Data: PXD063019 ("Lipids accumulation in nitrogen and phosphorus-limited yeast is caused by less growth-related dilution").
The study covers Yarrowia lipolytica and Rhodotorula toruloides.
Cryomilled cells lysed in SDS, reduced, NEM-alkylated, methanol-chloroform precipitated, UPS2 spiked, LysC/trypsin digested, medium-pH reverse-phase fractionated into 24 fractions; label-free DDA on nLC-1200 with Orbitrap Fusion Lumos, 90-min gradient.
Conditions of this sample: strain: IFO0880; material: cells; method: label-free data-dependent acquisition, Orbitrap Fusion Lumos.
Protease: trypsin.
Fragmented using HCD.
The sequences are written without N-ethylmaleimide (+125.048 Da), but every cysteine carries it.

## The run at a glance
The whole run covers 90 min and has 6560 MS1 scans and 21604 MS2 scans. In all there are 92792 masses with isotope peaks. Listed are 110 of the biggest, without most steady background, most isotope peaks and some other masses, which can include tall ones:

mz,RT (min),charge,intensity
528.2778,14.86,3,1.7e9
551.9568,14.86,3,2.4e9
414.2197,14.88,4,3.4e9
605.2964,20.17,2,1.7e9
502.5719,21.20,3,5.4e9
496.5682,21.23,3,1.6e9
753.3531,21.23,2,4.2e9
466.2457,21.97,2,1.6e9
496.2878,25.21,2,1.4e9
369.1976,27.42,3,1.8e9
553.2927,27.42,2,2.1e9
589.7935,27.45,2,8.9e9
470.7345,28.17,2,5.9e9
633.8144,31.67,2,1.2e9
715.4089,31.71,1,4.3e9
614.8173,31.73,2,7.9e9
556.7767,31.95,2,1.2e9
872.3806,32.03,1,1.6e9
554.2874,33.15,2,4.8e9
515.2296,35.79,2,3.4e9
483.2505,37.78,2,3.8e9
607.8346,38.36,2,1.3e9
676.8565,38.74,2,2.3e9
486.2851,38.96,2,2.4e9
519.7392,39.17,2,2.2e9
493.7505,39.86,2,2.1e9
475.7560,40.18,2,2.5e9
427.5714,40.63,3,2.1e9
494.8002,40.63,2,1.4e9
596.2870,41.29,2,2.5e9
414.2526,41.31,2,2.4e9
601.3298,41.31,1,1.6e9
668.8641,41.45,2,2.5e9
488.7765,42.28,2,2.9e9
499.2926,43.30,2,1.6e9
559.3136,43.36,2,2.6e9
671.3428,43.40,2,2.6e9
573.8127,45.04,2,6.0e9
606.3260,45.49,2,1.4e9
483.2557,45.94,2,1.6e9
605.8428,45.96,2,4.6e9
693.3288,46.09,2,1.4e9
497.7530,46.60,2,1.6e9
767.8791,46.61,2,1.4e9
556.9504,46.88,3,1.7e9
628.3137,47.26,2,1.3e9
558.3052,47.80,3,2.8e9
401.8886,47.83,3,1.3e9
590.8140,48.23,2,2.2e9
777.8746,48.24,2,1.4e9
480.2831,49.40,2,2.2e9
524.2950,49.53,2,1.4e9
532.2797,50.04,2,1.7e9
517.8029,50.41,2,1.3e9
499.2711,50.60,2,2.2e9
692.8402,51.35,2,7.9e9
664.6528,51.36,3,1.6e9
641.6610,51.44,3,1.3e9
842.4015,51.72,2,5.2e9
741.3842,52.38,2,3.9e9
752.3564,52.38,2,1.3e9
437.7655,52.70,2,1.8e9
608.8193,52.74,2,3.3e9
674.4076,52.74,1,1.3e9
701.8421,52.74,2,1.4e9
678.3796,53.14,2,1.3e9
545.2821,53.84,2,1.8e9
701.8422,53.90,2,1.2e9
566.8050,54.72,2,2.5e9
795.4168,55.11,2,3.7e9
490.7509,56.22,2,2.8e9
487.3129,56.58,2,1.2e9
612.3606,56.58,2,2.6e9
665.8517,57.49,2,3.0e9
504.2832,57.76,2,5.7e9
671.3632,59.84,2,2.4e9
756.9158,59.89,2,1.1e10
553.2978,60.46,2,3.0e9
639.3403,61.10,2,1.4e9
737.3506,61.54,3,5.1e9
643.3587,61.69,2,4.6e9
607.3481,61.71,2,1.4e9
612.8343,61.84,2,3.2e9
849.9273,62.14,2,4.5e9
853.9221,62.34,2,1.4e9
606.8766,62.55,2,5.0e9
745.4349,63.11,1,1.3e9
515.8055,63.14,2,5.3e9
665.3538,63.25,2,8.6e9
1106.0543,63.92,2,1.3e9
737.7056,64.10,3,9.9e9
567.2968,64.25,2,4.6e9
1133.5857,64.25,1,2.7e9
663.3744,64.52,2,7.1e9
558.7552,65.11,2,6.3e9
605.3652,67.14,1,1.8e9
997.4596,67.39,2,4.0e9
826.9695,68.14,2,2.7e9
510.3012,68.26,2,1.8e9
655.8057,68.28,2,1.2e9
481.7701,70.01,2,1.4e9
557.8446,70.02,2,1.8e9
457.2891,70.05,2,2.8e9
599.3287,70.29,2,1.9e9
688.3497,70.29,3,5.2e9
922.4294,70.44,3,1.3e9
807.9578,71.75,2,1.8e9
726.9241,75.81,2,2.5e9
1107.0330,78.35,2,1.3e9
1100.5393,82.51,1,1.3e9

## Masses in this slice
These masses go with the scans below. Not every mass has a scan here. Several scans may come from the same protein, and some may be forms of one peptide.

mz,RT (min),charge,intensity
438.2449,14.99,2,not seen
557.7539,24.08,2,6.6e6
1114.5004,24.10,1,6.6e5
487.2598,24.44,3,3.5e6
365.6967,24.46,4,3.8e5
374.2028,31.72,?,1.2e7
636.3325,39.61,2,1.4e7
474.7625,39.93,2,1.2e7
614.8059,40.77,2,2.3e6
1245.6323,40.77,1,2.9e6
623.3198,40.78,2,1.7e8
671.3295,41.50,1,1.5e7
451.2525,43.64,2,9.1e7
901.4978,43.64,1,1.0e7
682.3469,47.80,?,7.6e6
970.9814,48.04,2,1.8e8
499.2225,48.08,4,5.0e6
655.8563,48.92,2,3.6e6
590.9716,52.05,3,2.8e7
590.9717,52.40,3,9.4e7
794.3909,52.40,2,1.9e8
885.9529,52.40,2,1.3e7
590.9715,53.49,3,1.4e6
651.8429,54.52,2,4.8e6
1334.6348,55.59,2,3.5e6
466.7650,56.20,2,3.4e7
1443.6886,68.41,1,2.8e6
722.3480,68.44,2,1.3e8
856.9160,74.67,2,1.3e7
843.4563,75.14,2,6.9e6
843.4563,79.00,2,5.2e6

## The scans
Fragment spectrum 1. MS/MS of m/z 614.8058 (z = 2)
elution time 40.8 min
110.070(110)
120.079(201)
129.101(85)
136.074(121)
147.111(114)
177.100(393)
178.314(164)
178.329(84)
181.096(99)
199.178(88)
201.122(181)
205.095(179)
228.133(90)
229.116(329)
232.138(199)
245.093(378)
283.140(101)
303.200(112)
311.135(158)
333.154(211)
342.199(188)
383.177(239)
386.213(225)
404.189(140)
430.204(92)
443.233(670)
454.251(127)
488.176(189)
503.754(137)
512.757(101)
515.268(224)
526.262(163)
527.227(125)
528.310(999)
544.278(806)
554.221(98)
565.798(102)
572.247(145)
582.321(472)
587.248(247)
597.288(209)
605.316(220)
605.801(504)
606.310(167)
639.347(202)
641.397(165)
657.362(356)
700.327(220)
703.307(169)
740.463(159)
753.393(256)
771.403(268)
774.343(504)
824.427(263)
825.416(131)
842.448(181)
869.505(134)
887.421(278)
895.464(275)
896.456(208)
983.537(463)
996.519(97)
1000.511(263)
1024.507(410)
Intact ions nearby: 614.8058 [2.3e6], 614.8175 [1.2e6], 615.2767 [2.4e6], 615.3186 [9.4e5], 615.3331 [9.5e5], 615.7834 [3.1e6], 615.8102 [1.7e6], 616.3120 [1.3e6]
Peak labels:
mz,ion
120.079,imm F
177.100,a2
205.095,b2
232.138,y2
333.154,b3
386.213,y4
404.189,b4
443.233,y5
503.754,y11-H2O^2
512.757,y11^2
526.262,y6-H2O
544.278,y6
572.247,b6
605.801,precursor-H2O^2
639.347,y7-H2O
657.362,y7
825.416,y9
896.456,y10
1024.507,y11
Proposed sequence: GFQAAN[-17.0265]LTGPGGR
Assignment confidence: 30%
Also possible: nothing close
Source protein: BY PROTMAP: gi|472587295|gb|EMS24794.1| cold-shock DNA-binding domain containing protein [Rhodosporidium toruloides NP11] gi|647401222|emb|CDR47306.1| RHTO0S14e01992g1_1 [Rhodosporidium toruloides] (FGENESH: predicted gene_2.582, A0A0K3CA77), if the peptide is right

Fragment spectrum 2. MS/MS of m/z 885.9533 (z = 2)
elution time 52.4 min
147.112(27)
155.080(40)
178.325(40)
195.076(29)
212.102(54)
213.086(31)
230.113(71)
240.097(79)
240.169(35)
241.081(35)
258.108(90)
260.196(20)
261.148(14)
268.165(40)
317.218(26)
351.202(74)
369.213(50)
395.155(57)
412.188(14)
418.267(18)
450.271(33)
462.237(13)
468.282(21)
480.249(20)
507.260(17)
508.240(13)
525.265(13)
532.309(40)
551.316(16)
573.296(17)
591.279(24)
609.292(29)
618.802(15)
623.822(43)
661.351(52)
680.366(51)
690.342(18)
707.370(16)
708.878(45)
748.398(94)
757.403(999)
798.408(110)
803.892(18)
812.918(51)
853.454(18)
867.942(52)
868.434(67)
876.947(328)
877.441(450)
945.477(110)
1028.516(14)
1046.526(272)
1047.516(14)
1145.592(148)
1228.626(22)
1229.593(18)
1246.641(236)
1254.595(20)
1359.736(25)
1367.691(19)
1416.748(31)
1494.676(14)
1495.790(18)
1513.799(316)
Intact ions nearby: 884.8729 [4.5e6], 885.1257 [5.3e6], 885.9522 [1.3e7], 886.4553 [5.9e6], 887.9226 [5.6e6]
Peak labels:
mz,ion
147.112,y1
155.080,internal-PG
230.113,a2
240.097,b2-H2O
241.081,b2-NH3
258.108,b2
260.196,y2
268.165,internal-PGL
317.218,y3
369.213,internal-PGLT
395.155,b4-NH3
418.267,y4
468.282,internal-PGLTV
507.260,b5-H2O
508.240,b5-NH3
525.265,b5
532.309,y5
573.296,y10^2
609.292,b6-NH3
623.822,y11^2
661.351,y6
680.366,y12^2
707.370,b7-H2O
708.878,y13^2
748.398,y14-H2O^2
757.403,y14^2
798.408,y7
803.892,b15-H2O^2
876.947,precursor-H2O^2
877.441,precursor-NH3^2
945.477,y8
1028.516,y9-H2O
1046.526,y9
1145.592,y10
1228.626,y11-H2O
1246.641,y11
1359.736,y12
1416.748,y13
1494.676,b14-NH3
1495.790,y14-H2O
1513.799,y14
Proposed sequence: QEPGLTVTFHENTGLK
Assignment confidence: 99%
Also possible: nothing close
Source protein: Putative membrane protein (FGENESH: predicted gene_3.370, A0A0K3CAY7)

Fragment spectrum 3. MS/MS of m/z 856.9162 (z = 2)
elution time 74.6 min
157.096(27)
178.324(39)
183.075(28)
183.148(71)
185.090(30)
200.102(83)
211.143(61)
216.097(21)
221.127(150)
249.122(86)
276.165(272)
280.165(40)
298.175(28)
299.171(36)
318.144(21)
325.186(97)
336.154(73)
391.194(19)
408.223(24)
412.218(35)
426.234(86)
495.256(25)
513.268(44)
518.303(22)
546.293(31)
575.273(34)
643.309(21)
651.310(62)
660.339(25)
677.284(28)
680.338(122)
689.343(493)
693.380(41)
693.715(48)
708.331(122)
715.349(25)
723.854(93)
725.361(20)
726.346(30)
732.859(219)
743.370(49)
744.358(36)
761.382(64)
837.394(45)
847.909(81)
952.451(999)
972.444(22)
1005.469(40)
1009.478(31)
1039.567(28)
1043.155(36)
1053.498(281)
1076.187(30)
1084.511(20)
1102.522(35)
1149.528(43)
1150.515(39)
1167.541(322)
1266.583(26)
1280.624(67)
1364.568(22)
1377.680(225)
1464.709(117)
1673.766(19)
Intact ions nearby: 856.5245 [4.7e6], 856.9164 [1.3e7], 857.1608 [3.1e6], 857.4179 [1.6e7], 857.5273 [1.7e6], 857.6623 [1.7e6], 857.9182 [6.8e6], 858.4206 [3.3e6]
Peak labels:
mz,ion
157.096,internal-SP-CO
183.148,internal-PL-CO
185.090,internal-SP
211.143,internal-PL
216.097,internal-NT
221.127,a2
249.122,b2
276.165,y2
280.165,internal-SPL-H2O
298.175,internal-SPL
318.144,b3-H2O
325.186,internal-PLN
336.154,b3
391.194,y3
412.218,internal-SPLN
426.234,internal-PLNT
546.293,b5
575.273,y10-H2O^2
643.309,b6-NH3
651.310,y5
660.339,b6
680.338,y12-H2O^2
689.343,y12^2
708.331,y6
723.854,y13-H2O^2
732.859,y13^2
743.370,b7-H2O
744.358,b7-NH3
761.382,b7
837.394,y7-H2O
847.909,precursor-H2O^2
952.451,y8
1053.498,y9
1149.528,y10-H2O
1150.515,y10-NH3
1167.541,y10
1280.624,y11
1377.680,y12
1464.709,y13
Proposed sequence: TFSPLNTPFGPYDTR
Assignment confidence: 99%
Also possible: nothing close
Source protein: BY PROTMAP: gi|472585940|gb|EMS23482.1| Bestrophin/UPF0187 protein [Rhodosporidium toruloides NP11] gi|647395662|emb|CDR37264.1| RHTO0S02e12706g1_1 [Rhodosporidium toruloides] (FGENESH: predicted gene_5.138, A0A0K3CDQ6)

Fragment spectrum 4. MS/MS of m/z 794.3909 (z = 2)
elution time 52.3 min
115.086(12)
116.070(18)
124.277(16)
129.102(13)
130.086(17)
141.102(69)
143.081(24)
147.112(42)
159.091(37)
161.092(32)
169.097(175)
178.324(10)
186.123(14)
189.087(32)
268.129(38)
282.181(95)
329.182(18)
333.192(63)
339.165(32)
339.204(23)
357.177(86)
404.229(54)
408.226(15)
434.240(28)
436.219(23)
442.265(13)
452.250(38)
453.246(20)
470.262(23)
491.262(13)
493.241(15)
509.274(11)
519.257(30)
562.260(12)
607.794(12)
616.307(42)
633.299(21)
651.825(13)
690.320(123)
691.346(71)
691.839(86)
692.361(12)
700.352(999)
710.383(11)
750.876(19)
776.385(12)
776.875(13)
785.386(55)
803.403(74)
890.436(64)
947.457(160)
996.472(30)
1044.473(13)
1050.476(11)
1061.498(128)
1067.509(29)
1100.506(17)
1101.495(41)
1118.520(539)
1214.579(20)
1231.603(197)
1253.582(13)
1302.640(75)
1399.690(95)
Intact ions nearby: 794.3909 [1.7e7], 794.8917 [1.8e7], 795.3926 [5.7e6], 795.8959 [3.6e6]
Peak labels:
mz,ion
129.102,y1-H2O
130.086,y1-NH3
141.102,internal-PA-CO
147.112,y1
159.091,imm W
161.092,a2
169.097,internal-PA
189.087,b2
268.129,b3-H2O
282.181,internal-PAL
329.182,a4
333.192,y2
339.165,b4-H2O
339.204,internal-PALG
357.177,b4
404.229,y3
442.265,a5
452.250,b5-H2O
453.246,internal-PALGN
470.262,b5
509.274,b6-H2O
519.257,y4
607.794,y12-NH3^2
616.307,y12^2
633.299,y5
651.825,y13^2
690.320,y6
691.346,y14-H2O^2
691.839,y14-NH3^2
700.352,y14^2
750.876,y15^2
785.386,b9
803.403,y7
890.436,y8
947.457,y9
1044.473,y10-NH3
1061.498,y10
1100.506,y11-H2O
1101.495,y11-NH3
1118.520,y11
1214.579,y12-NH3
1231.603,y12
1302.640,y13
1399.690,y14
Proposed sequence: STPALGNGSLGNDAWK
Assignment confidence: 99%
Also possible: nothing close
Source protein: BY PROTMAP: gi|472587295|gb|EMS24794.1| cold-shock DNA-binding domain containing protein [Rhodosporidium toruloides NP11] gi|647401222|emb|CDR47306.1| RHTO0S14e01992g1_1 [Rhodosporidium toruloides] (FGENESH: predicted gene_2.582, A0A0K3CA77)

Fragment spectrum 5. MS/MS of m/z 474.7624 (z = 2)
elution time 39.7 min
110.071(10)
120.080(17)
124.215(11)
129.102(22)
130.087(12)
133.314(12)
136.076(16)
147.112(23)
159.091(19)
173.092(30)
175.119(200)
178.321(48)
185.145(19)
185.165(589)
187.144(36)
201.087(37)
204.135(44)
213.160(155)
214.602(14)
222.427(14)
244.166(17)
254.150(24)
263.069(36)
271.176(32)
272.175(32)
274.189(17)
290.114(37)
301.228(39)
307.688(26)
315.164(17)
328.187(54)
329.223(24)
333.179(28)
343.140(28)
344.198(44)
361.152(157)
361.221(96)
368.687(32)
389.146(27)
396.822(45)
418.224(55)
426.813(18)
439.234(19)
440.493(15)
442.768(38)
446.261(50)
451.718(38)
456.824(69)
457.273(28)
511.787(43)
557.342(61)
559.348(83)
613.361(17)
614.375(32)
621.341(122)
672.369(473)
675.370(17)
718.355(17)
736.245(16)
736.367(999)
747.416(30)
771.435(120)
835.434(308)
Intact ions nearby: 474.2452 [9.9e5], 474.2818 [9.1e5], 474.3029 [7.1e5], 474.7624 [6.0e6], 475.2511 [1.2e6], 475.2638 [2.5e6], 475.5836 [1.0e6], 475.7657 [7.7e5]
Peak labels:
mz,ion
175.119,y1
185.165,a2
213.160,b2
263.069,internal-DM[+15.9949]
274.189,y2
328.187,b3
344.198,y3-NH3
361.221,y3
368.687,y6^2
418.224,y7^2
442.768,precursor-CH4SO^2
457.273,y4-NH3
557.342,y5-CH4SO
621.341,y5
672.369,y6-CH4SO
718.355,y6-H2O
736.367,y6
771.435,y7-CH4SO
835.434,y7
Proposed sequence: IVDM[+15.9949]LSVR
Assignment confidence: 99%
Also possible: nothing close
Source protein: Putative membrane protein (FGENESH: predicted gene_3.370, A0A0K3CAY7)

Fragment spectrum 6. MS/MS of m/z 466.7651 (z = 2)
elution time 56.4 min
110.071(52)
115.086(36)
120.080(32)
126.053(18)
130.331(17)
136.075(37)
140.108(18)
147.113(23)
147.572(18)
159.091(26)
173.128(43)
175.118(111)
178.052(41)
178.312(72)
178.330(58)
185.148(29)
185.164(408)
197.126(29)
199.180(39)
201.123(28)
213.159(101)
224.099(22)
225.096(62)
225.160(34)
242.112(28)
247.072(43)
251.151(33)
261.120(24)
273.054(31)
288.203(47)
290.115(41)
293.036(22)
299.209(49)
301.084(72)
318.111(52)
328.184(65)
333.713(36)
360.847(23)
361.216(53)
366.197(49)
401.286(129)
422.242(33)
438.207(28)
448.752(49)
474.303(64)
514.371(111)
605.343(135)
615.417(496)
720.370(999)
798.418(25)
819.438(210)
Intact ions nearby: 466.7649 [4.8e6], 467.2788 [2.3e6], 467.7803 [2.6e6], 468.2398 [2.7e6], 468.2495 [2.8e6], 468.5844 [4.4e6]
Relative to scan 5, the neutral mass is about 15.99 Da lighter. The peaks in common include scan 5's b2, b3, y1 and y3. Moved by the same mass: that scan's y5 to 605.343, y6 to 720.370, y7 to 819.438.
Peak labels:
mz,ion
173.128,internal-LS-CO
175.118,y1
185.164,a2
201.123,internal-LS
213.159,b2
247.072,internal-DM
328.184,b3
361.216,y3
474.303,y4
605.343,y5
720.370,y6
819.438,y7
Proposed sequence: IVDMLSVR
Assignment confidence: 99%
Also possible: nothing close
Source protein: Putative membrane protein (FGENESH: predicted gene_3.370, A0A0K3CAY7)

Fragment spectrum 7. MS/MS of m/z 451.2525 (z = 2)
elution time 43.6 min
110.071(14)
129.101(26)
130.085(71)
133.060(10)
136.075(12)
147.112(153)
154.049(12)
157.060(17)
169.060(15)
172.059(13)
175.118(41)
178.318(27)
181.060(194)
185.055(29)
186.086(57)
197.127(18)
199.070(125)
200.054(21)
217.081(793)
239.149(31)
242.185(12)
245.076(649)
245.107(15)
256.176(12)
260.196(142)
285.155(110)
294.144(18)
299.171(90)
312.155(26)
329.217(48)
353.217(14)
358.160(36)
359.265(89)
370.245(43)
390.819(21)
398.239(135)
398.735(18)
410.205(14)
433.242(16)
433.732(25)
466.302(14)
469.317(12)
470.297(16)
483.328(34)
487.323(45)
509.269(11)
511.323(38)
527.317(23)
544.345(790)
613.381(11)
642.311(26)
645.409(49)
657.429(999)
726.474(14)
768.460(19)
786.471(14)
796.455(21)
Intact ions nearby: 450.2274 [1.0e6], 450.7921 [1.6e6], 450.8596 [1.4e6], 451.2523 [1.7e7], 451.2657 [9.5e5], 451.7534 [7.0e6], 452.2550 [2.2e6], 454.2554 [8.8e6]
Peak labels:
mz,ion
129.101,y1-H2O
130.085,y1-NH3
147.112,y1
186.086,internal-GQ
217.081,a2
242.185,y2-H2O
245.076,b2
260.196,y2
285.155,internal-GQV
299.171,internal-LGQ
329.217,y6^2
358.160,b3
359.265,y3
398.239,internal-LGQV
470.297,y4-NH3
487.323,y4
527.317,y5-NH3
544.345,y5
642.311,b6
657.429,y6
768.460,y7-H2O
786.471,y7
Proposed sequence: DELGQVIK
Assignment confidence: 99%
Also possible: nothing close
Source protein: BY PROTMAP: gi|342319404|gb|EGU11353.1| RNA polymerase-associated protein LEO1 [Rhodotorula glutinis ATCC 204091] (FGENESH: predicted gene_1.408, A0A0K3C793)

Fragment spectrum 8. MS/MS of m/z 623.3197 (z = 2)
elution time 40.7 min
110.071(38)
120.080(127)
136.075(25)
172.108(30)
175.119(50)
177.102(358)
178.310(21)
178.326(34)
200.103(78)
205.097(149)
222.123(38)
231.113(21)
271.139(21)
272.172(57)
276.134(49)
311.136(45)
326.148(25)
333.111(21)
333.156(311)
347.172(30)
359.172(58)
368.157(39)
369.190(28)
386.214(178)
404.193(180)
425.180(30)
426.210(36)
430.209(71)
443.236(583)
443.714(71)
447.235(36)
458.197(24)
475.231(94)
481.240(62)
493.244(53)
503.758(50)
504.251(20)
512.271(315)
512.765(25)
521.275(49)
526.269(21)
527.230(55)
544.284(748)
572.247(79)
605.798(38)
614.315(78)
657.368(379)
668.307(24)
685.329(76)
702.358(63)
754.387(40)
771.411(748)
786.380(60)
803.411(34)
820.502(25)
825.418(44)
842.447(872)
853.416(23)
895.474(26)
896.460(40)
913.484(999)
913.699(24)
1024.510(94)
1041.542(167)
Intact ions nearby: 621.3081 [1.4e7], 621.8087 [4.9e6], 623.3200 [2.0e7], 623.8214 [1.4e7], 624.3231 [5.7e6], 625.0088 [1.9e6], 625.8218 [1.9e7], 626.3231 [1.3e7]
Peak labels:
mz,ion
120.080,imm F
172.108,internal-QA-CO
175.119,y1
177.102,a2
200.103,internal-QA
205.097,b2
271.139,internal-QAA
276.134,internal-FQ
333.156,b3
347.172,internal-FQA
369.190,y4-NH3
386.214,y4
404.193,b4
426.210,y5-NH3
443.236,y5
447.235,a5
475.231,b5
512.271,y11-H2O^2
512.765,y11-NH3^2
521.275,y11^2
526.269,y6-H2O
544.284,y6
572.247,b6-NH3
614.315,precursor-H2O^2
657.368,y7
685.329,b7-NH3
702.358,b7
754.387,y8-NH3
771.411,y8
786.380,b8-NH3
803.411,b8
825.418,y9-NH3
842.447,y9
895.474,y10-H2O
896.460,y10-NH3
913.484,y10
1024.510,y11-NH3
1041.542,y11
Proposed sequence: GFQAANLTGPGGR
Assignment confidence: 99%
Also possible: nothing close
Source protein: BY PROTMAP: gi|472587295|gb|EMS24794.1| cold-shock DNA-binding domain containing protein [Rhodosporidium toruloides NP11] gi|647401222|emb|CDR47306.1| RHTO0S14e01992g1_1 [Rhodosporidium toruloides] (FGENESH: predicted gene_2.582, A0A0K3CA77)

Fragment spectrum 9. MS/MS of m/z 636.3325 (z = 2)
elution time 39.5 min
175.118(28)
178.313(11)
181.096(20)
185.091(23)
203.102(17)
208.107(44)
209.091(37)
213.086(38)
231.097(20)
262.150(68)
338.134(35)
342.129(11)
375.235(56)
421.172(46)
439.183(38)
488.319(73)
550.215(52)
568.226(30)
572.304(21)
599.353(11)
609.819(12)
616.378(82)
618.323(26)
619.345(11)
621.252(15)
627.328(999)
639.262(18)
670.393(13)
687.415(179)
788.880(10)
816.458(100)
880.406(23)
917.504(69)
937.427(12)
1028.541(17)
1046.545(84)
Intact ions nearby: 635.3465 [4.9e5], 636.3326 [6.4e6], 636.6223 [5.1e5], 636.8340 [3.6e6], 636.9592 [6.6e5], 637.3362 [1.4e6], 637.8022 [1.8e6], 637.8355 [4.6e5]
Peak labels:
mz,ion
175.118,y1
203.102,internal-ET-CO
208.107,b2-H2O
209.091,b2-NH3
213.086,internal-ET-H2O
231.097,internal-ET
262.150,y2
338.134,b3-NH3
375.235,y3
439.183,b4-NH3
488.319,y4
568.226,b5-NH3
572.304,y10^2
599.353,y5-NH3
616.378,y5
627.328,precursor-H2O^2
639.262,b6-NH3
670.393,y6-NH3
687.415,y6
816.458,y7
880.406,b8-NH3
917.504,y8
1028.541,y9-H2O
1046.545,y9
Proposed sequence: QPETEAQLLSR
Assignment confidence: 99%
Also possible: nothing close
Source protein: Transcription factor IIIC, subunit 5 (FGENESH: predicted gene_9.281, A0A0K3CH79)

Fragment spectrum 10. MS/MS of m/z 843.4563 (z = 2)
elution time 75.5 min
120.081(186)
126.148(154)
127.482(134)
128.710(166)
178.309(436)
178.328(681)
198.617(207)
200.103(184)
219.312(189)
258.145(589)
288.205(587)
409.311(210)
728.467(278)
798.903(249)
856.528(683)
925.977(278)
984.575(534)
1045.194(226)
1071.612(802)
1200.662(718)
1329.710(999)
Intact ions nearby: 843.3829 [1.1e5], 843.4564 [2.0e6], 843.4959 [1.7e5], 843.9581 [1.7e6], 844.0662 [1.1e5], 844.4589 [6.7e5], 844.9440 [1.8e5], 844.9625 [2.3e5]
Peak labels:
mz,ion
258.145,b3
288.205,y2
728.467,y6
856.528,y8
984.575,y9
1071.612,y10
1200.662,y11
1329.710,y12
Proposed sequence: SGIVEESQGALIVDLR
Assignment confidence: 99%
Also possible: nothing close
Source protein: arginine--tRNA ligase (FGENESH: predicted gene_12.5, A0A0K3CJX9)

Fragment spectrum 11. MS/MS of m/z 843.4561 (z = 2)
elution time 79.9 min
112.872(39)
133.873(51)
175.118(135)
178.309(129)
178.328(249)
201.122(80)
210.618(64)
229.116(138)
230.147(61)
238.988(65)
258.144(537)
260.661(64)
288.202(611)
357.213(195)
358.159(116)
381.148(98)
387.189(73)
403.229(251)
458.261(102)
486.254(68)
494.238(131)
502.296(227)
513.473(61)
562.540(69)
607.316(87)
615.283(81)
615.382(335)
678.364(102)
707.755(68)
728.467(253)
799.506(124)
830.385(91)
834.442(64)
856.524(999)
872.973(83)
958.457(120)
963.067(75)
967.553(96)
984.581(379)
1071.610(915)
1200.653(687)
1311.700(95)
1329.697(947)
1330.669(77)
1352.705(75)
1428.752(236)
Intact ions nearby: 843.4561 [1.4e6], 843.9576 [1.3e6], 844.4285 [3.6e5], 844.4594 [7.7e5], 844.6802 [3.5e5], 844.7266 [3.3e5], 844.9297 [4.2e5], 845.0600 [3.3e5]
Same precursor as scan 10, but 4 min later. The peaks in common include scan 10's b3, y2, y6, y8, y9, y10, y11 and y12.
Peak labels:
mz,ion
175.118,y1
201.122,internal-VE-CO
229.116,internal-VE
230.147,a3
258.144,b3
288.202,y2
357.213,b4
358.159,internal-VEE
403.229,y3
458.261,a5
486.254,b5
502.296,y4
615.382,y5
728.467,y6
799.506,y7
830.385,b8
834.442,precursor-H2O^2
856.524,y8
967.553,y9-NH3
984.581,y9
1071.610,y10
1200.653,y11
1311.700,y12-H2O
1329.697,y12
1428.752,y13
Proposed sequence: SGIVEESQGALIVDLR
Assignment confidence: 99%
Also possible: nothing close
Source protein: arginine--tRNA ligase (FGENESH: predicted gene_12.5, A0A0K3CJX9)

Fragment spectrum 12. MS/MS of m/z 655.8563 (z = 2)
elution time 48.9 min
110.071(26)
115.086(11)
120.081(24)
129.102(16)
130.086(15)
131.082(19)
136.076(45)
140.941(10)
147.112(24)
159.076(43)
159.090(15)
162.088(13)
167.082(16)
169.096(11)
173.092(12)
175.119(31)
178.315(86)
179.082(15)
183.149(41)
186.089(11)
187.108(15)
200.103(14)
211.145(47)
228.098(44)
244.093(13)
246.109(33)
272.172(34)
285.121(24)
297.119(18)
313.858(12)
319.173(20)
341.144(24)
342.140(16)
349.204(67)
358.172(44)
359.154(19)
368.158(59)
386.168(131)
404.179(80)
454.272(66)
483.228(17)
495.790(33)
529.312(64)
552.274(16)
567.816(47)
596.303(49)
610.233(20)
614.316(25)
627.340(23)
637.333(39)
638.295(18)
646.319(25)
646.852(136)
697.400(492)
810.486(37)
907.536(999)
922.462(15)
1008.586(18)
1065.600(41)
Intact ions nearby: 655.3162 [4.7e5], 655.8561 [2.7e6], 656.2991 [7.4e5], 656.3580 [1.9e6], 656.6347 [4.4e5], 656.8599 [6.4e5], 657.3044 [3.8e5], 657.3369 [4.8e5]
Peak labels:
mz,ion
131.082,a2
159.076,b2
169.096,internal-PA
175.119,y1
183.149,internal-PL-CO
211.145,internal-PL
228.098,b3-H2O
246.109,b3
285.121,b4-H2O
319.173,y3
349.204,y7^2
386.168,b5-H2O
404.179,b5
454.272,y9^2
495.790,y10-H2O^2
529.312,y5
567.816,y12-H2O^2
596.303,b7-H2O
614.316,b7
646.852,precursor-H2O^2
697.400,y7
810.486,y8
907.536,y9
1008.586,y10
1065.600,y11
Proposed sequence: SASGTPLPAPIGSR
Assignment confidence: 99%
Also possible: nothing close
Source protein: BY PROTMAP: gi|472587295|gb|EMS24794.1| cold-shock DNA-binding domain containing protein [Rhodosporidium toruloides NP11] gi|647401222|emb|CDR47306.1| RHTO0S14e01992g1_1 [Rhodosporidium toruloides] (FGENESH: predicted gene_2.582, A0A0K3CA77)

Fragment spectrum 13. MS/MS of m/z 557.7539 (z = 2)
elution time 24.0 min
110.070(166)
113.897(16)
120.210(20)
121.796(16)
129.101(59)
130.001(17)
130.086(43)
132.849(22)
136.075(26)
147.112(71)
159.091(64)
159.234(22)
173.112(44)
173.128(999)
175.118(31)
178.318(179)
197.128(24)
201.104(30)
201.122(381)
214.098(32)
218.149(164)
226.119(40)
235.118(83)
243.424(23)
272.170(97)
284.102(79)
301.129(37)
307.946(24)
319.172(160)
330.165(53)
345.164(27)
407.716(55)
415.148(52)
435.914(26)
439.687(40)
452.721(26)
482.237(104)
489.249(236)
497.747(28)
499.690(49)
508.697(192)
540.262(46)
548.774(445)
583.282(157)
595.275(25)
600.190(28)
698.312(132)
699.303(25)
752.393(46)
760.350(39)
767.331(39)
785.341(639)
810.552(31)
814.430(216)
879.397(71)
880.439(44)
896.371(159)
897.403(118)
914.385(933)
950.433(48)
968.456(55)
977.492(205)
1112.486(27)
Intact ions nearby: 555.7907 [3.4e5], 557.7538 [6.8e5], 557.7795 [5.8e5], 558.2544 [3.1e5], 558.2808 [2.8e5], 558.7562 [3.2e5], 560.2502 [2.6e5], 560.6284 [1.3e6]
Peak labels:
mz,ion
136.075,imm Y
173.128,a2
175.118,y1
201.122,b2
319.172,y3
330.165,b3
482.237,y4
583.282,y5
698.312,y6
767.331,y7-H2O
785.341,y7
896.371,y8-H2O
914.385,y8
Proposed sequence: SLESDTYGSR
Assignment confidence: 99%
Also possible: nothing close
Source protein: BY PROTMAP: gi|342319404|gb|EGU11353.1| RNA polymerase-associated protein LEO1 [Rhodotorula glutinis ATCC 204091] (FGENESH: predicted gene_1.408, A0A0K3C793)

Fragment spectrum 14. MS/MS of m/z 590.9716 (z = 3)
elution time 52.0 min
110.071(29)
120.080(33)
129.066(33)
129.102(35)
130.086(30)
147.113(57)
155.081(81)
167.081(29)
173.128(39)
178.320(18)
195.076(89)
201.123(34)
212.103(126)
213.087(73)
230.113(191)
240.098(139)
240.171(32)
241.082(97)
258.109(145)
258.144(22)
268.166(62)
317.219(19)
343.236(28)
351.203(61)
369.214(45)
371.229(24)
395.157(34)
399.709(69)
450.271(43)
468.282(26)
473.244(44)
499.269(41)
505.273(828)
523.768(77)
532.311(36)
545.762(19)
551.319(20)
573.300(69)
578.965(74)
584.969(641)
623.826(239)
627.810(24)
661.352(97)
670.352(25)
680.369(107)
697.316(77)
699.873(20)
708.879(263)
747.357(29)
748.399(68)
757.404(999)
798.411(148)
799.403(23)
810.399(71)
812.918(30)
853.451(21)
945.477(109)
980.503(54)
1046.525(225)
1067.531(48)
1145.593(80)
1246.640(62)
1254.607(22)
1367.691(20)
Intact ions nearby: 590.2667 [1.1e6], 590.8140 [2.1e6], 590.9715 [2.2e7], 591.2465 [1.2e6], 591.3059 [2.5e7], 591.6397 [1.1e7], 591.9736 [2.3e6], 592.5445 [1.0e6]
Same neutral mass as scan 2, in a different charge state and at about the same time. Shared peaks include scan 2's y9, y10, y10^2, y11, y11^2, y12^2, y13^2 and y14^2.
Peak labels:
mz,ion
110.071,imm H
120.080,imm F
129.102,y1-H2O
130.086,y1-NH3
147.113,y1
155.081,internal-PG
201.123,y4-NH3^2
230.113,a2
240.098,b2-H2O
241.082,b2-NH3
258.109,b2
258.144,y5-NH3^2
268.166,internal-PGL
317.219,y3
369.214,internal-PGLT
371.229,internal-GLTV
395.157,b4-NH3
399.709,y7^2
468.282,internal-PGLTV
473.244,y8^2
505.273,y14^3
523.768,y9^2
532.311,y5
573.300,y10^2
584.969,precursor-H2O^3
623.826,y11^2
661.352,y6
680.369,y12^2
699.873,y13-H2O^2
708.879,y13^2
747.357,b14-H2O^2
748.399,y14-H2O^2
757.404,y14^2
798.411,y7
945.477,y8
1046.525,y9
1145.593,y10
1246.640,y11
Proposed sequence: QEPGLTVTFHENTGLK
Assignment confidence: 99%
Also possible: nothing close
Source protein: Putative membrane protein (FGENESH: predicted gene_3.370, A0A0K3CAY7)

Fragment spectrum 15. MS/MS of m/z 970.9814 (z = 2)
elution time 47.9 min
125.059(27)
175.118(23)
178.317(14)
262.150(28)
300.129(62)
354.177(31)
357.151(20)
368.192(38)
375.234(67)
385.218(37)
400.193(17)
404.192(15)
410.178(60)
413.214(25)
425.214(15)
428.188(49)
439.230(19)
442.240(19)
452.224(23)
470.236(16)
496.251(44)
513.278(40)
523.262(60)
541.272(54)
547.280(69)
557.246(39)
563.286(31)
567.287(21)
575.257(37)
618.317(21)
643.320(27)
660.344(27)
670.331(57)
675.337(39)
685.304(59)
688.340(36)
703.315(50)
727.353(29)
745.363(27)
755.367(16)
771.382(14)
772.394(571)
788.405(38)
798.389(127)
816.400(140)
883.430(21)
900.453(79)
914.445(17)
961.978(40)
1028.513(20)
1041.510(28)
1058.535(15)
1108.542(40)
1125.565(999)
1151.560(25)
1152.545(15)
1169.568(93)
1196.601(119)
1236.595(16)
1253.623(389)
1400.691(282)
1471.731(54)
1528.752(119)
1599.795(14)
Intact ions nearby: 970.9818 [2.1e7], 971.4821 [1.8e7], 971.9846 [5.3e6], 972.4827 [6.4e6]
Peak labels:
mz,ion
175.118,y1
262.150,y2
354.177,internal-PQQ
375.234,y3
385.218,a6
413.214,b6
425.214,internal-APQQ
442.240,a7
452.224,b7-H2O
470.236,b7
513.278,a8
523.262,b8-H2O
541.272,b8
547.280,y5
563.286,y11^2
618.317,y6
660.344,a9
670.331,b9-H2O
675.337,y7
688.340,b9
727.353,b10-H2O
745.363,b10
755.367,y8-NH3
772.394,y8
788.405,a11
798.389,b11-H2O
816.400,b11
883.430,y9-NH3
900.453,y9
914.445,y21^2
961.978,precursor-H2O^2
1028.513,y10
1041.510,b13
1108.542,y11-NH3
1125.565,y11
1151.560,b14-H2O
1152.545,b14-NH3
1169.568,b14
1196.601,y12
1236.595,y13-NH3
1253.623,y13
1400.691,y14
1471.731,y15
1528.752,y16
1599.795,y17
Proposed sequence: IGGGGAGAFGAPQQPGAGDLSR
Assignment confidence: 99%
Also possible: nothing close
Source protein: BY PROTMAP: gi|472587295|gb|EMS24794.1| cold-shock DNA-binding domain containing protein [Rhodosporidium toruloides NP11] gi|647401222|emb|CDR47306.1| RHTO0S14e01992g1_1 [Rhodosporidium toruloides] (FGENESH: predicted gene_2.582, A0A0K3CA77)

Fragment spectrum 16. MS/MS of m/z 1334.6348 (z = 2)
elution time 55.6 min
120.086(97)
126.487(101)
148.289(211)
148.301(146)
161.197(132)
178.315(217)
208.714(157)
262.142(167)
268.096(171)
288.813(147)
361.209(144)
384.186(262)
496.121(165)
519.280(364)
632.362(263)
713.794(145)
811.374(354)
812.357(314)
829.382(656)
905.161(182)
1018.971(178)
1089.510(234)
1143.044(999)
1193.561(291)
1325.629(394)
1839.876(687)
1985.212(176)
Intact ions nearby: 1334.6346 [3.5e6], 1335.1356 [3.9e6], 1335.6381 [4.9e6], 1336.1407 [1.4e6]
Peak labels: none
Proposed sequence: no confident match

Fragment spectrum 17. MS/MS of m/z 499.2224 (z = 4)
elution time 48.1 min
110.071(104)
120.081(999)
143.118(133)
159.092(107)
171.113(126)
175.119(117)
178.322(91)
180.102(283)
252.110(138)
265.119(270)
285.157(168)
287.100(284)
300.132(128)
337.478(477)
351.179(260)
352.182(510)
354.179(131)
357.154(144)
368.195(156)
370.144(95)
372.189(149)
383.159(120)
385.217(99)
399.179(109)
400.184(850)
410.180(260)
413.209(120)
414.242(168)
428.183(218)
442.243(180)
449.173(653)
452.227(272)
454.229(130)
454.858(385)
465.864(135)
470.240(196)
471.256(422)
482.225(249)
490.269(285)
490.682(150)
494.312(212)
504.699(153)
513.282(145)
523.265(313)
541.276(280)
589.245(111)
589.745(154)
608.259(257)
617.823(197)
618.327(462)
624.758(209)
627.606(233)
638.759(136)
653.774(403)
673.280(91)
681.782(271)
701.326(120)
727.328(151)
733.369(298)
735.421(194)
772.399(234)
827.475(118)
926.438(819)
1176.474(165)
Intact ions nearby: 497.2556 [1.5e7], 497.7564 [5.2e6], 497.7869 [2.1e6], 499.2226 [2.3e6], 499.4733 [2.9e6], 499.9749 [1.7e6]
Peak labels: none
Proposed sequence: unidentified

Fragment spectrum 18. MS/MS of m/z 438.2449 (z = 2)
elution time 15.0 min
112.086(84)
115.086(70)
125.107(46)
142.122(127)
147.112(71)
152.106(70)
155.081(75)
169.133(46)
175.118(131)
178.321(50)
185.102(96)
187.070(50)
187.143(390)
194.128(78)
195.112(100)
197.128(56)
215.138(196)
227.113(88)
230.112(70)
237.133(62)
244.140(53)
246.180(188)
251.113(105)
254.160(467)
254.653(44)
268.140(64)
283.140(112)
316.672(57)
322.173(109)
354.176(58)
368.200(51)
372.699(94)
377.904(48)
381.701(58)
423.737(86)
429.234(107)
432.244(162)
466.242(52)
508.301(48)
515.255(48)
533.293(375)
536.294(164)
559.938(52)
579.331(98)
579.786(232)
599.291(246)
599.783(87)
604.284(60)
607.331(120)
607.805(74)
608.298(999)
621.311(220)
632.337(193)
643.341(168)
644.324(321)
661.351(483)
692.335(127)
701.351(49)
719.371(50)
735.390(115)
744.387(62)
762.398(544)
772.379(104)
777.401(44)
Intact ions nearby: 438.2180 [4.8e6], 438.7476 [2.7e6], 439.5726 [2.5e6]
Peak labels:
mz,ion
147.112,y1
187.143,a2
197.128,b2-H2O
215.138,b2
246.180,y2
322.173,y6-H2O^2
372.699,y7-H2O^2
381.701,y7^2
429.234,precursor-H2O^2
432.244,y4
533.293,y5
643.341,y6-H2O
644.324,y6-NH3
661.351,y6
744.387,y7-H2O
762.398,y7
Proposed sequence: LTQTGEVK
Assignment confidence: 95%
Also possible: nothing close
Source protein: Putative membrane protein (FGENESH: predicted gene_3.370, A0A0K3CAY7)

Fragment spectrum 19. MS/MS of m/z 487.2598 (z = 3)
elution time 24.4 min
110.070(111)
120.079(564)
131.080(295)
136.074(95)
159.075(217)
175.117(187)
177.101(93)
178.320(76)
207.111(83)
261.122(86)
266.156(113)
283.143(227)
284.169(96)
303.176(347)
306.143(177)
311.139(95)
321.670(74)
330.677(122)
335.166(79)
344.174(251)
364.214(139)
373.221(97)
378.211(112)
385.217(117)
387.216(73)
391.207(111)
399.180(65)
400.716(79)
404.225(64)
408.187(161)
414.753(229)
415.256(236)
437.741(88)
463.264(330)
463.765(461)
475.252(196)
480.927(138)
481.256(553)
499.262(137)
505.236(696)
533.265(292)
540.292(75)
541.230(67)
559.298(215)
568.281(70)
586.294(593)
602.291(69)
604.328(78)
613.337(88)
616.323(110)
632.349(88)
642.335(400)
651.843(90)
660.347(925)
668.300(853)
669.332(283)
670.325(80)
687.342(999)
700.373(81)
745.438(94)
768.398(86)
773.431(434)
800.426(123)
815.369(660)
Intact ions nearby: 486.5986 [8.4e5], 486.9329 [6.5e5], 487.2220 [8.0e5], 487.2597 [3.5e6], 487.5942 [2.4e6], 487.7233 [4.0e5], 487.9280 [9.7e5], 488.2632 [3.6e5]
Peak labels:
mz,ion
110.070,imm H
120.079,imm F
207.111,a2
284.169,y2
321.670,b6-H2O^2
330.677,b6^2
335.166,y6-H2O^2
344.174,y6^2
378.211,b7-H2O^2
385.217,y3
387.216,b7^2
391.207,b3
400.716,y7^2
437.741,b8^2
481.256,b9^2
499.262,y4
559.298,b5
568.281,y5-H2O
586.294,y5
604.328,y11-H2O^2
613.337,y11^2
632.349,a6
642.335,b6-H2O
660.347,b6
669.332,y6-H2O
687.342,y6
745.438,a7
773.431,b7
800.426,y7
Proposed sequence: SFRPATLTSNTHK
Assignment confidence: 99%
Also possible: nothing close
Source protein: BY PROTMAP: gi|342319404|gb|EGU11353.1| RNA polymerase-associated protein LEO1 [Rhodotorula glutinis ATCC 204091] (FGENESH: predicted gene_1.408, A0A0K3C793)

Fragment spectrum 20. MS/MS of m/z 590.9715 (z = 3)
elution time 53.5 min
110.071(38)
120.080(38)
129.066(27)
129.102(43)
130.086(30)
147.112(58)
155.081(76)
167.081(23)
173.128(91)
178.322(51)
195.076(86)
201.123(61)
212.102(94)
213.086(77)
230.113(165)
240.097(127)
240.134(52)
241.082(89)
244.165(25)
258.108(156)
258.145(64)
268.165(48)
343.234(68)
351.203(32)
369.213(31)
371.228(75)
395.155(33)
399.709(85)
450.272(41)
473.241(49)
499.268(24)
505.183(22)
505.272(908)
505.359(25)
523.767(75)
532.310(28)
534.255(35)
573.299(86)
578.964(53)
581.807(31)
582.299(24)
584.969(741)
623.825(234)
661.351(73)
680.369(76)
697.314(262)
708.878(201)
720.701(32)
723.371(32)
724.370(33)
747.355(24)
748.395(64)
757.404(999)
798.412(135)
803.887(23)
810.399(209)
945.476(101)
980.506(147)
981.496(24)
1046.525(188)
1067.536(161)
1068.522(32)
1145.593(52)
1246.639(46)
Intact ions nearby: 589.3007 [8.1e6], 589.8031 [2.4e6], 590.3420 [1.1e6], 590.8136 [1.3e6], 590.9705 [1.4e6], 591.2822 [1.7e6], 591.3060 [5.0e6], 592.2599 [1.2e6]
The same precursor as scan 14. Recurring here: that scan's y10, y10^2, y11, y11^2, y12^2, y13^2, y14^2 and y14^3.
Peak labels:
mz,ion
110.071,imm H
120.080,imm F
129.102,y1-H2O
130.086,y1-NH3
147.112,y1
155.081,internal-PG
201.123,y4-NH3^2
230.113,a2
240.097,b2-H2O
241.082,b2-NH3
258.108,b2
258.145,y5-NH3^2
268.165,internal-PGL
369.213,internal-PGLT
371.228,internal-GLTV
395.155,b4-NH3
399.709,y7^2
473.241,y8^2
505.272,y14^3
523.767,y9^2
532.310,y5
573.299,y10^2
584.969,precursor-H2O^3
623.825,y11^2
661.351,y6
680.369,y12^2
708.878,y13^2
747.355,b14-H2O^2
748.395,y14-H2O^2
757.404,y14^2
798.412,y7
803.887,b15-H2O^2
945.476,y8
1046.525,y9
1145.593,y10
1246.639,y11
Proposed sequence: QEPGLTVTFHENTGLK
Assignment confidence: 99%
Also possible: nothing close
Source protein: Putative membrane protein (FGENESH: predicted gene_3.370, A0A0K3CAY7)

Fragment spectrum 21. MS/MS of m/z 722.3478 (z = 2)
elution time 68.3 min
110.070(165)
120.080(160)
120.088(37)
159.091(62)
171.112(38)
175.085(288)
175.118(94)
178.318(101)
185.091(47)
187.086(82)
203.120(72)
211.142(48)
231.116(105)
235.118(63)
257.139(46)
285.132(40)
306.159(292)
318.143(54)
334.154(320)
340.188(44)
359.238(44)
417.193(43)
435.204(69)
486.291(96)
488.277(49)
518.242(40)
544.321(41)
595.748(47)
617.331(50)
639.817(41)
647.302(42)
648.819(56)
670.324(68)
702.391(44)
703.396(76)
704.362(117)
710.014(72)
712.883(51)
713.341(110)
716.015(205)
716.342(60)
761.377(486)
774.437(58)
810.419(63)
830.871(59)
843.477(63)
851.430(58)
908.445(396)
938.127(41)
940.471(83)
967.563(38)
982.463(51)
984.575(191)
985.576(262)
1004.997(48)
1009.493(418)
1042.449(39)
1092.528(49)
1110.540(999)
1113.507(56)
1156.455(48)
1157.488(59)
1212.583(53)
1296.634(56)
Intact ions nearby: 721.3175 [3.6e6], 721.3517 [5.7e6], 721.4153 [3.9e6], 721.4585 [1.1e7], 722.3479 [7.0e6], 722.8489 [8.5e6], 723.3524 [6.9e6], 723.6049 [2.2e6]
Peak labels:
mz,ion
120.080,imm F
159.091,imm W
175.118,y1
306.159,a2
334.154,b2
359.238,y3
417.193,b3-H2O
435.204,b3
488.277,y4
518.242,b4-H2O
617.331,y5
639.817,y11-H2O^2
648.819,y11^2
704.362,y6
713.341,precursor-H2O^2
761.377,y7
908.445,y8
1009.493,y9
1092.528,y10-H2O
1110.540,y10
1296.634,y11
Proposed sequence: FWTTFGSEEALR
Assignment confidence: 99%
Also possible: nothing close
Source protein: Putative membrane protein (FGENESH: predicted gene_3.370, A0A0K3CAY7)

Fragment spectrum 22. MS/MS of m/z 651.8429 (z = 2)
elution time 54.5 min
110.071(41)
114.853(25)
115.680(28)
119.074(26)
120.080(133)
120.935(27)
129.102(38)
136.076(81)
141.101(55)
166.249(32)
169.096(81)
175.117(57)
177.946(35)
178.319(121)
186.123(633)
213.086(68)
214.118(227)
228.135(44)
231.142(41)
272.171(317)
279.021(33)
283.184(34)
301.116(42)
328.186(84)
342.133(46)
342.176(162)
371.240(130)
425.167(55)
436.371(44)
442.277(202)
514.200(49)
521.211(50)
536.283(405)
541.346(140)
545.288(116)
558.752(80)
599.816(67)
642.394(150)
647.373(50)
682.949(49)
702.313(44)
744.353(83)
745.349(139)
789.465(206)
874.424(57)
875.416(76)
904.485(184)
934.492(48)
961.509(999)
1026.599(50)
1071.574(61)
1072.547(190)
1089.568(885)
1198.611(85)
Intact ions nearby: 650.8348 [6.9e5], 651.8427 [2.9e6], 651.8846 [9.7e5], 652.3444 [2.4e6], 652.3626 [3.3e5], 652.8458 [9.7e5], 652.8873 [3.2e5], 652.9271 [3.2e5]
Peak labels:
mz,ion
120.080,imm F
175.117,y1
186.123,a2
214.118,b2
228.135,internal-VQ
272.171,y2
301.116,internal-QGD
342.176,b3
371.240,y3
442.277,y4
536.283,y10-H2O^2
541.346,y5
545.288,y10^2
642.394,y6
789.465,y7
904.485,y8
961.509,y9
1072.547,y10-NH3
1089.568,y10
Proposed sequence: NVQGDFTVAVPR
Assignment confidence: 99%
Also possible: nothing close
Source protein: arginine--tRNA ligase (FGENESH: predicted gene_12.5, A0A0K3CJX9)

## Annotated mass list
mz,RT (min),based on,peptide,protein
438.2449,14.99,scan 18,LTQTGEVK,Putative membrane protein (A0A0K3CAY7)
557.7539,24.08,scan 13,SLESDTYGSR,BY PROTMAP: gi|342319404|gb|EGU11353.1| RNA polymerase-associated protein LEO1 [Rhodotorula glutinis ATCC 204091] (A0A0K3C793)
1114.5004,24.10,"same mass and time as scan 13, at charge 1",SLESDTYGSR,BY PROTMAP: gi|342319404|gb|EGU11353.1| RNA polymerase-associated protein LEO1 [Rhodotorula glutinis ATCC 204091] (A0A0K3C793)
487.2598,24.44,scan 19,SFRPATLTSNTHK,BY PROTMAP: gi|342319404|gb|EGU11353.1| RNA polymerase-associated protein LEO1 [Rhodotorula glutinis ATCC 204091] (A0A0K3C793)
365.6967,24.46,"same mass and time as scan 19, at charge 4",SFRPATLTSNTHK,BY PROTMAP: gi|342319404|gb|EGU11353.1| RNA polymerase-associated protein LEO1 [Rhodotorula glutinis ATCC 204091] (A0A0K3C793)
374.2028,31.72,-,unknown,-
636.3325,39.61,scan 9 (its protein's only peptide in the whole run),QPETEAQLLSR,"Transcription factor IIIC, subunit 5 (A0A0K3CH79) (rests on one peptide)"
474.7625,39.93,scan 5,IVDM[+15.9949]LSVR,Putative membrane protein (A0A0K3CAY7)
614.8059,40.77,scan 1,GFQAAN[-17.0265]LTGPGGR (only a guess),"BY PROTMAP: gi|472587295|gb|EMS24794.1| cold-shock DNA-binding domain containing protein [Rhodosporidium toruloides NP11] gi|647401222|emb|CDR47306.1| RHTO0S14e01992g1_1 [Rhodosporidium toruloides] (A0A0K3CA77), if the peptide is right"
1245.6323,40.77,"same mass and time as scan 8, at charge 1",GFQAANLTGPGGR,BY PROTMAP: gi|472587295|gb|EMS24794.1| cold-shock DNA-binding domain containing protein [Rhodosporidium toruloides NP11] gi|647401222|emb|CDR47306.1| RHTO0S14e01992g1_1 [Rhodosporidium toruloides] (A0A0K3CA77)
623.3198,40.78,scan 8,GFQAANLTGPGGR,BY PROTMAP: gi|472587295|gb|EMS24794.1| cold-shock DNA-binding domain containing protein [Rhodosporidium toruloides NP11] gi|647401222|emb|CDR47306.1| RHTO0S14e01992g1_1 [Rhodosporidium toruloides] (A0A0K3CA77)
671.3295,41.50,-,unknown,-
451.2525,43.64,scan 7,DELGQVIK,BY PROTMAP: gi|342319404|gb|EGU11353.1| RNA polymerase-associated protein LEO1 [Rhodotorula glutinis ATCC 204091] (A0A0K3C793)
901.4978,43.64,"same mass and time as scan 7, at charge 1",DELGQVIK,BY PROTMAP: gi|342319404|gb|EGU11353.1| RNA polymerase-associated protein LEO1 [Rhodotorula glutinis ATCC 204091] (A0A0K3C793)
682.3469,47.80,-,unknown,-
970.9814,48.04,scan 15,IGGGGAGAFGAPQQPGAGDLSR,BY PROTMAP: gi|472587295|gb|EMS24794.1| cold-shock DNA-binding domain containing protein [Rhodosporidium toruloides NP11] gi|647401222|emb|CDR47306.1| RHTO0S14e01992g1_1 [Rhodosporidium toruloides] (A0A0K3CA77)
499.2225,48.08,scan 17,unknown,-
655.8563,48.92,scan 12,SASGTPLPAPIGSR,BY PROTMAP: gi|472587295|gb|EMS24794.1| cold-shock DNA-binding domain containing protein [Rhodosporidium toruloides NP11] gi|647401222|emb|CDR47306.1| RHTO0S14e01992g1_1 [Rhodosporidium toruloides] (A0A0K3CA77)
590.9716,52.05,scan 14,QEPGLTVTFHENTGLK,Putative membrane protein (A0A0K3CAY7)
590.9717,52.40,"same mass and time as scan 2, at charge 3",QEPGLTVTFHENTGLK,Putative membrane protein (A0A0K3CAY7)
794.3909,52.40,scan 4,STPALGNGSLGNDAWK,BY PROTMAP: gi|472587295|gb|EMS24794.1| cold-shock DNA-binding domain containing protein [Rhodosporidium toruloides NP11] gi|647401222|emb|CDR47306.1| RHTO0S14e01992g1_1 [Rhodosporidium toruloides] (A0A0K3CA77)
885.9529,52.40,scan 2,QEPGLTVTFHENTGLK,Putative membrane protein (A0A0K3CAY7)
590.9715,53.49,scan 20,QEPGLTVTFHENTGLK,Putative membrane protein (A0A0K3CAY7)
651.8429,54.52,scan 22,NVQGDFTVAVPR,arginine--tRNA ligase (A0A0K3CJX9)
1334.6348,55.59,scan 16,unknown,-
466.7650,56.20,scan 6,IVDMLSVR,Putative membrane protein (A0A0K3CAY7)
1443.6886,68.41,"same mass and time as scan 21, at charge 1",FWTTFGSEEALR,Putative membrane protein (A0A0K3CAY7)
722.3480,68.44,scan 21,FWTTFGSEEALR,Putative membrane protein (A0A0K3CAY7)
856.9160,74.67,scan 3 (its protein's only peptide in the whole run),TFSPLNTPFGPYDTR,BY PROTMAP: gi|472585940|gb|EMS23482.1| Bestrophin/UPF0187 protein [Rhodosporidium toruloides NP11] gi|647395662|emb|CDR37264.1| RHTO0S02e12706g1_1 [Rhodosporidium toruloides] (A0A0K3CDQ6) (rests on one peptide)
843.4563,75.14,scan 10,SGIVEESQGALIVDLR,arginine--tRNA ligase (A0A0K3CJX9)
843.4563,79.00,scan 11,SGIVEESQGALIVDLR,arginine--tRNA ligase (A0A0K3CJX9)

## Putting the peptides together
- Scans 2, 5, 6, 14, 18, 20 and 21: 4 peptides of Putative membrane protein (FGENESH: predicted gene_3.370, A0A0K3CAY7). These scans cover residues 31-38, 94-109, 127-138 and 159-166 of its 186 residues.
- Scans 4, 8, 12 and 15: 4 peptides of BY PROTMAP: gi|472587295|gb|EMS24794.1| cold-shock DNA-binding domain containing protein [Rhodosporidium toruloides NP11] gi|647401222|emb|CDR47306.1| RHTO0S14e01992g1_1 [Rhodosporidium toruloides] (FGENESH: predicted gene_2.582, A0A0K3CA77). These scans cover residues 155-167, 309-330, 453-466 and 476-491 of its 506 residues. Scan 1 may belong here too.
- Scans 7, 13 and 19: 3 peptides of BY PROTMAP: gi|342319404|gb|EGU11353.1| RNA polymerase-associated protein LEO1 [Rhodotorula glutinis ATCC 204091] (FGENESH: predicted gene_1.408, A0A0K3C793). These scans cover residues 24-33, 251-258 and 352-364 of its 552 residues.
- Scans 10, 11 and 22: 2 peptides of arginine--tRNA ligase (FGENESH: predicted gene_12.5, A0A0K3CJX9). These scans cover residues 61-72 and 337-352 of its 635 residues.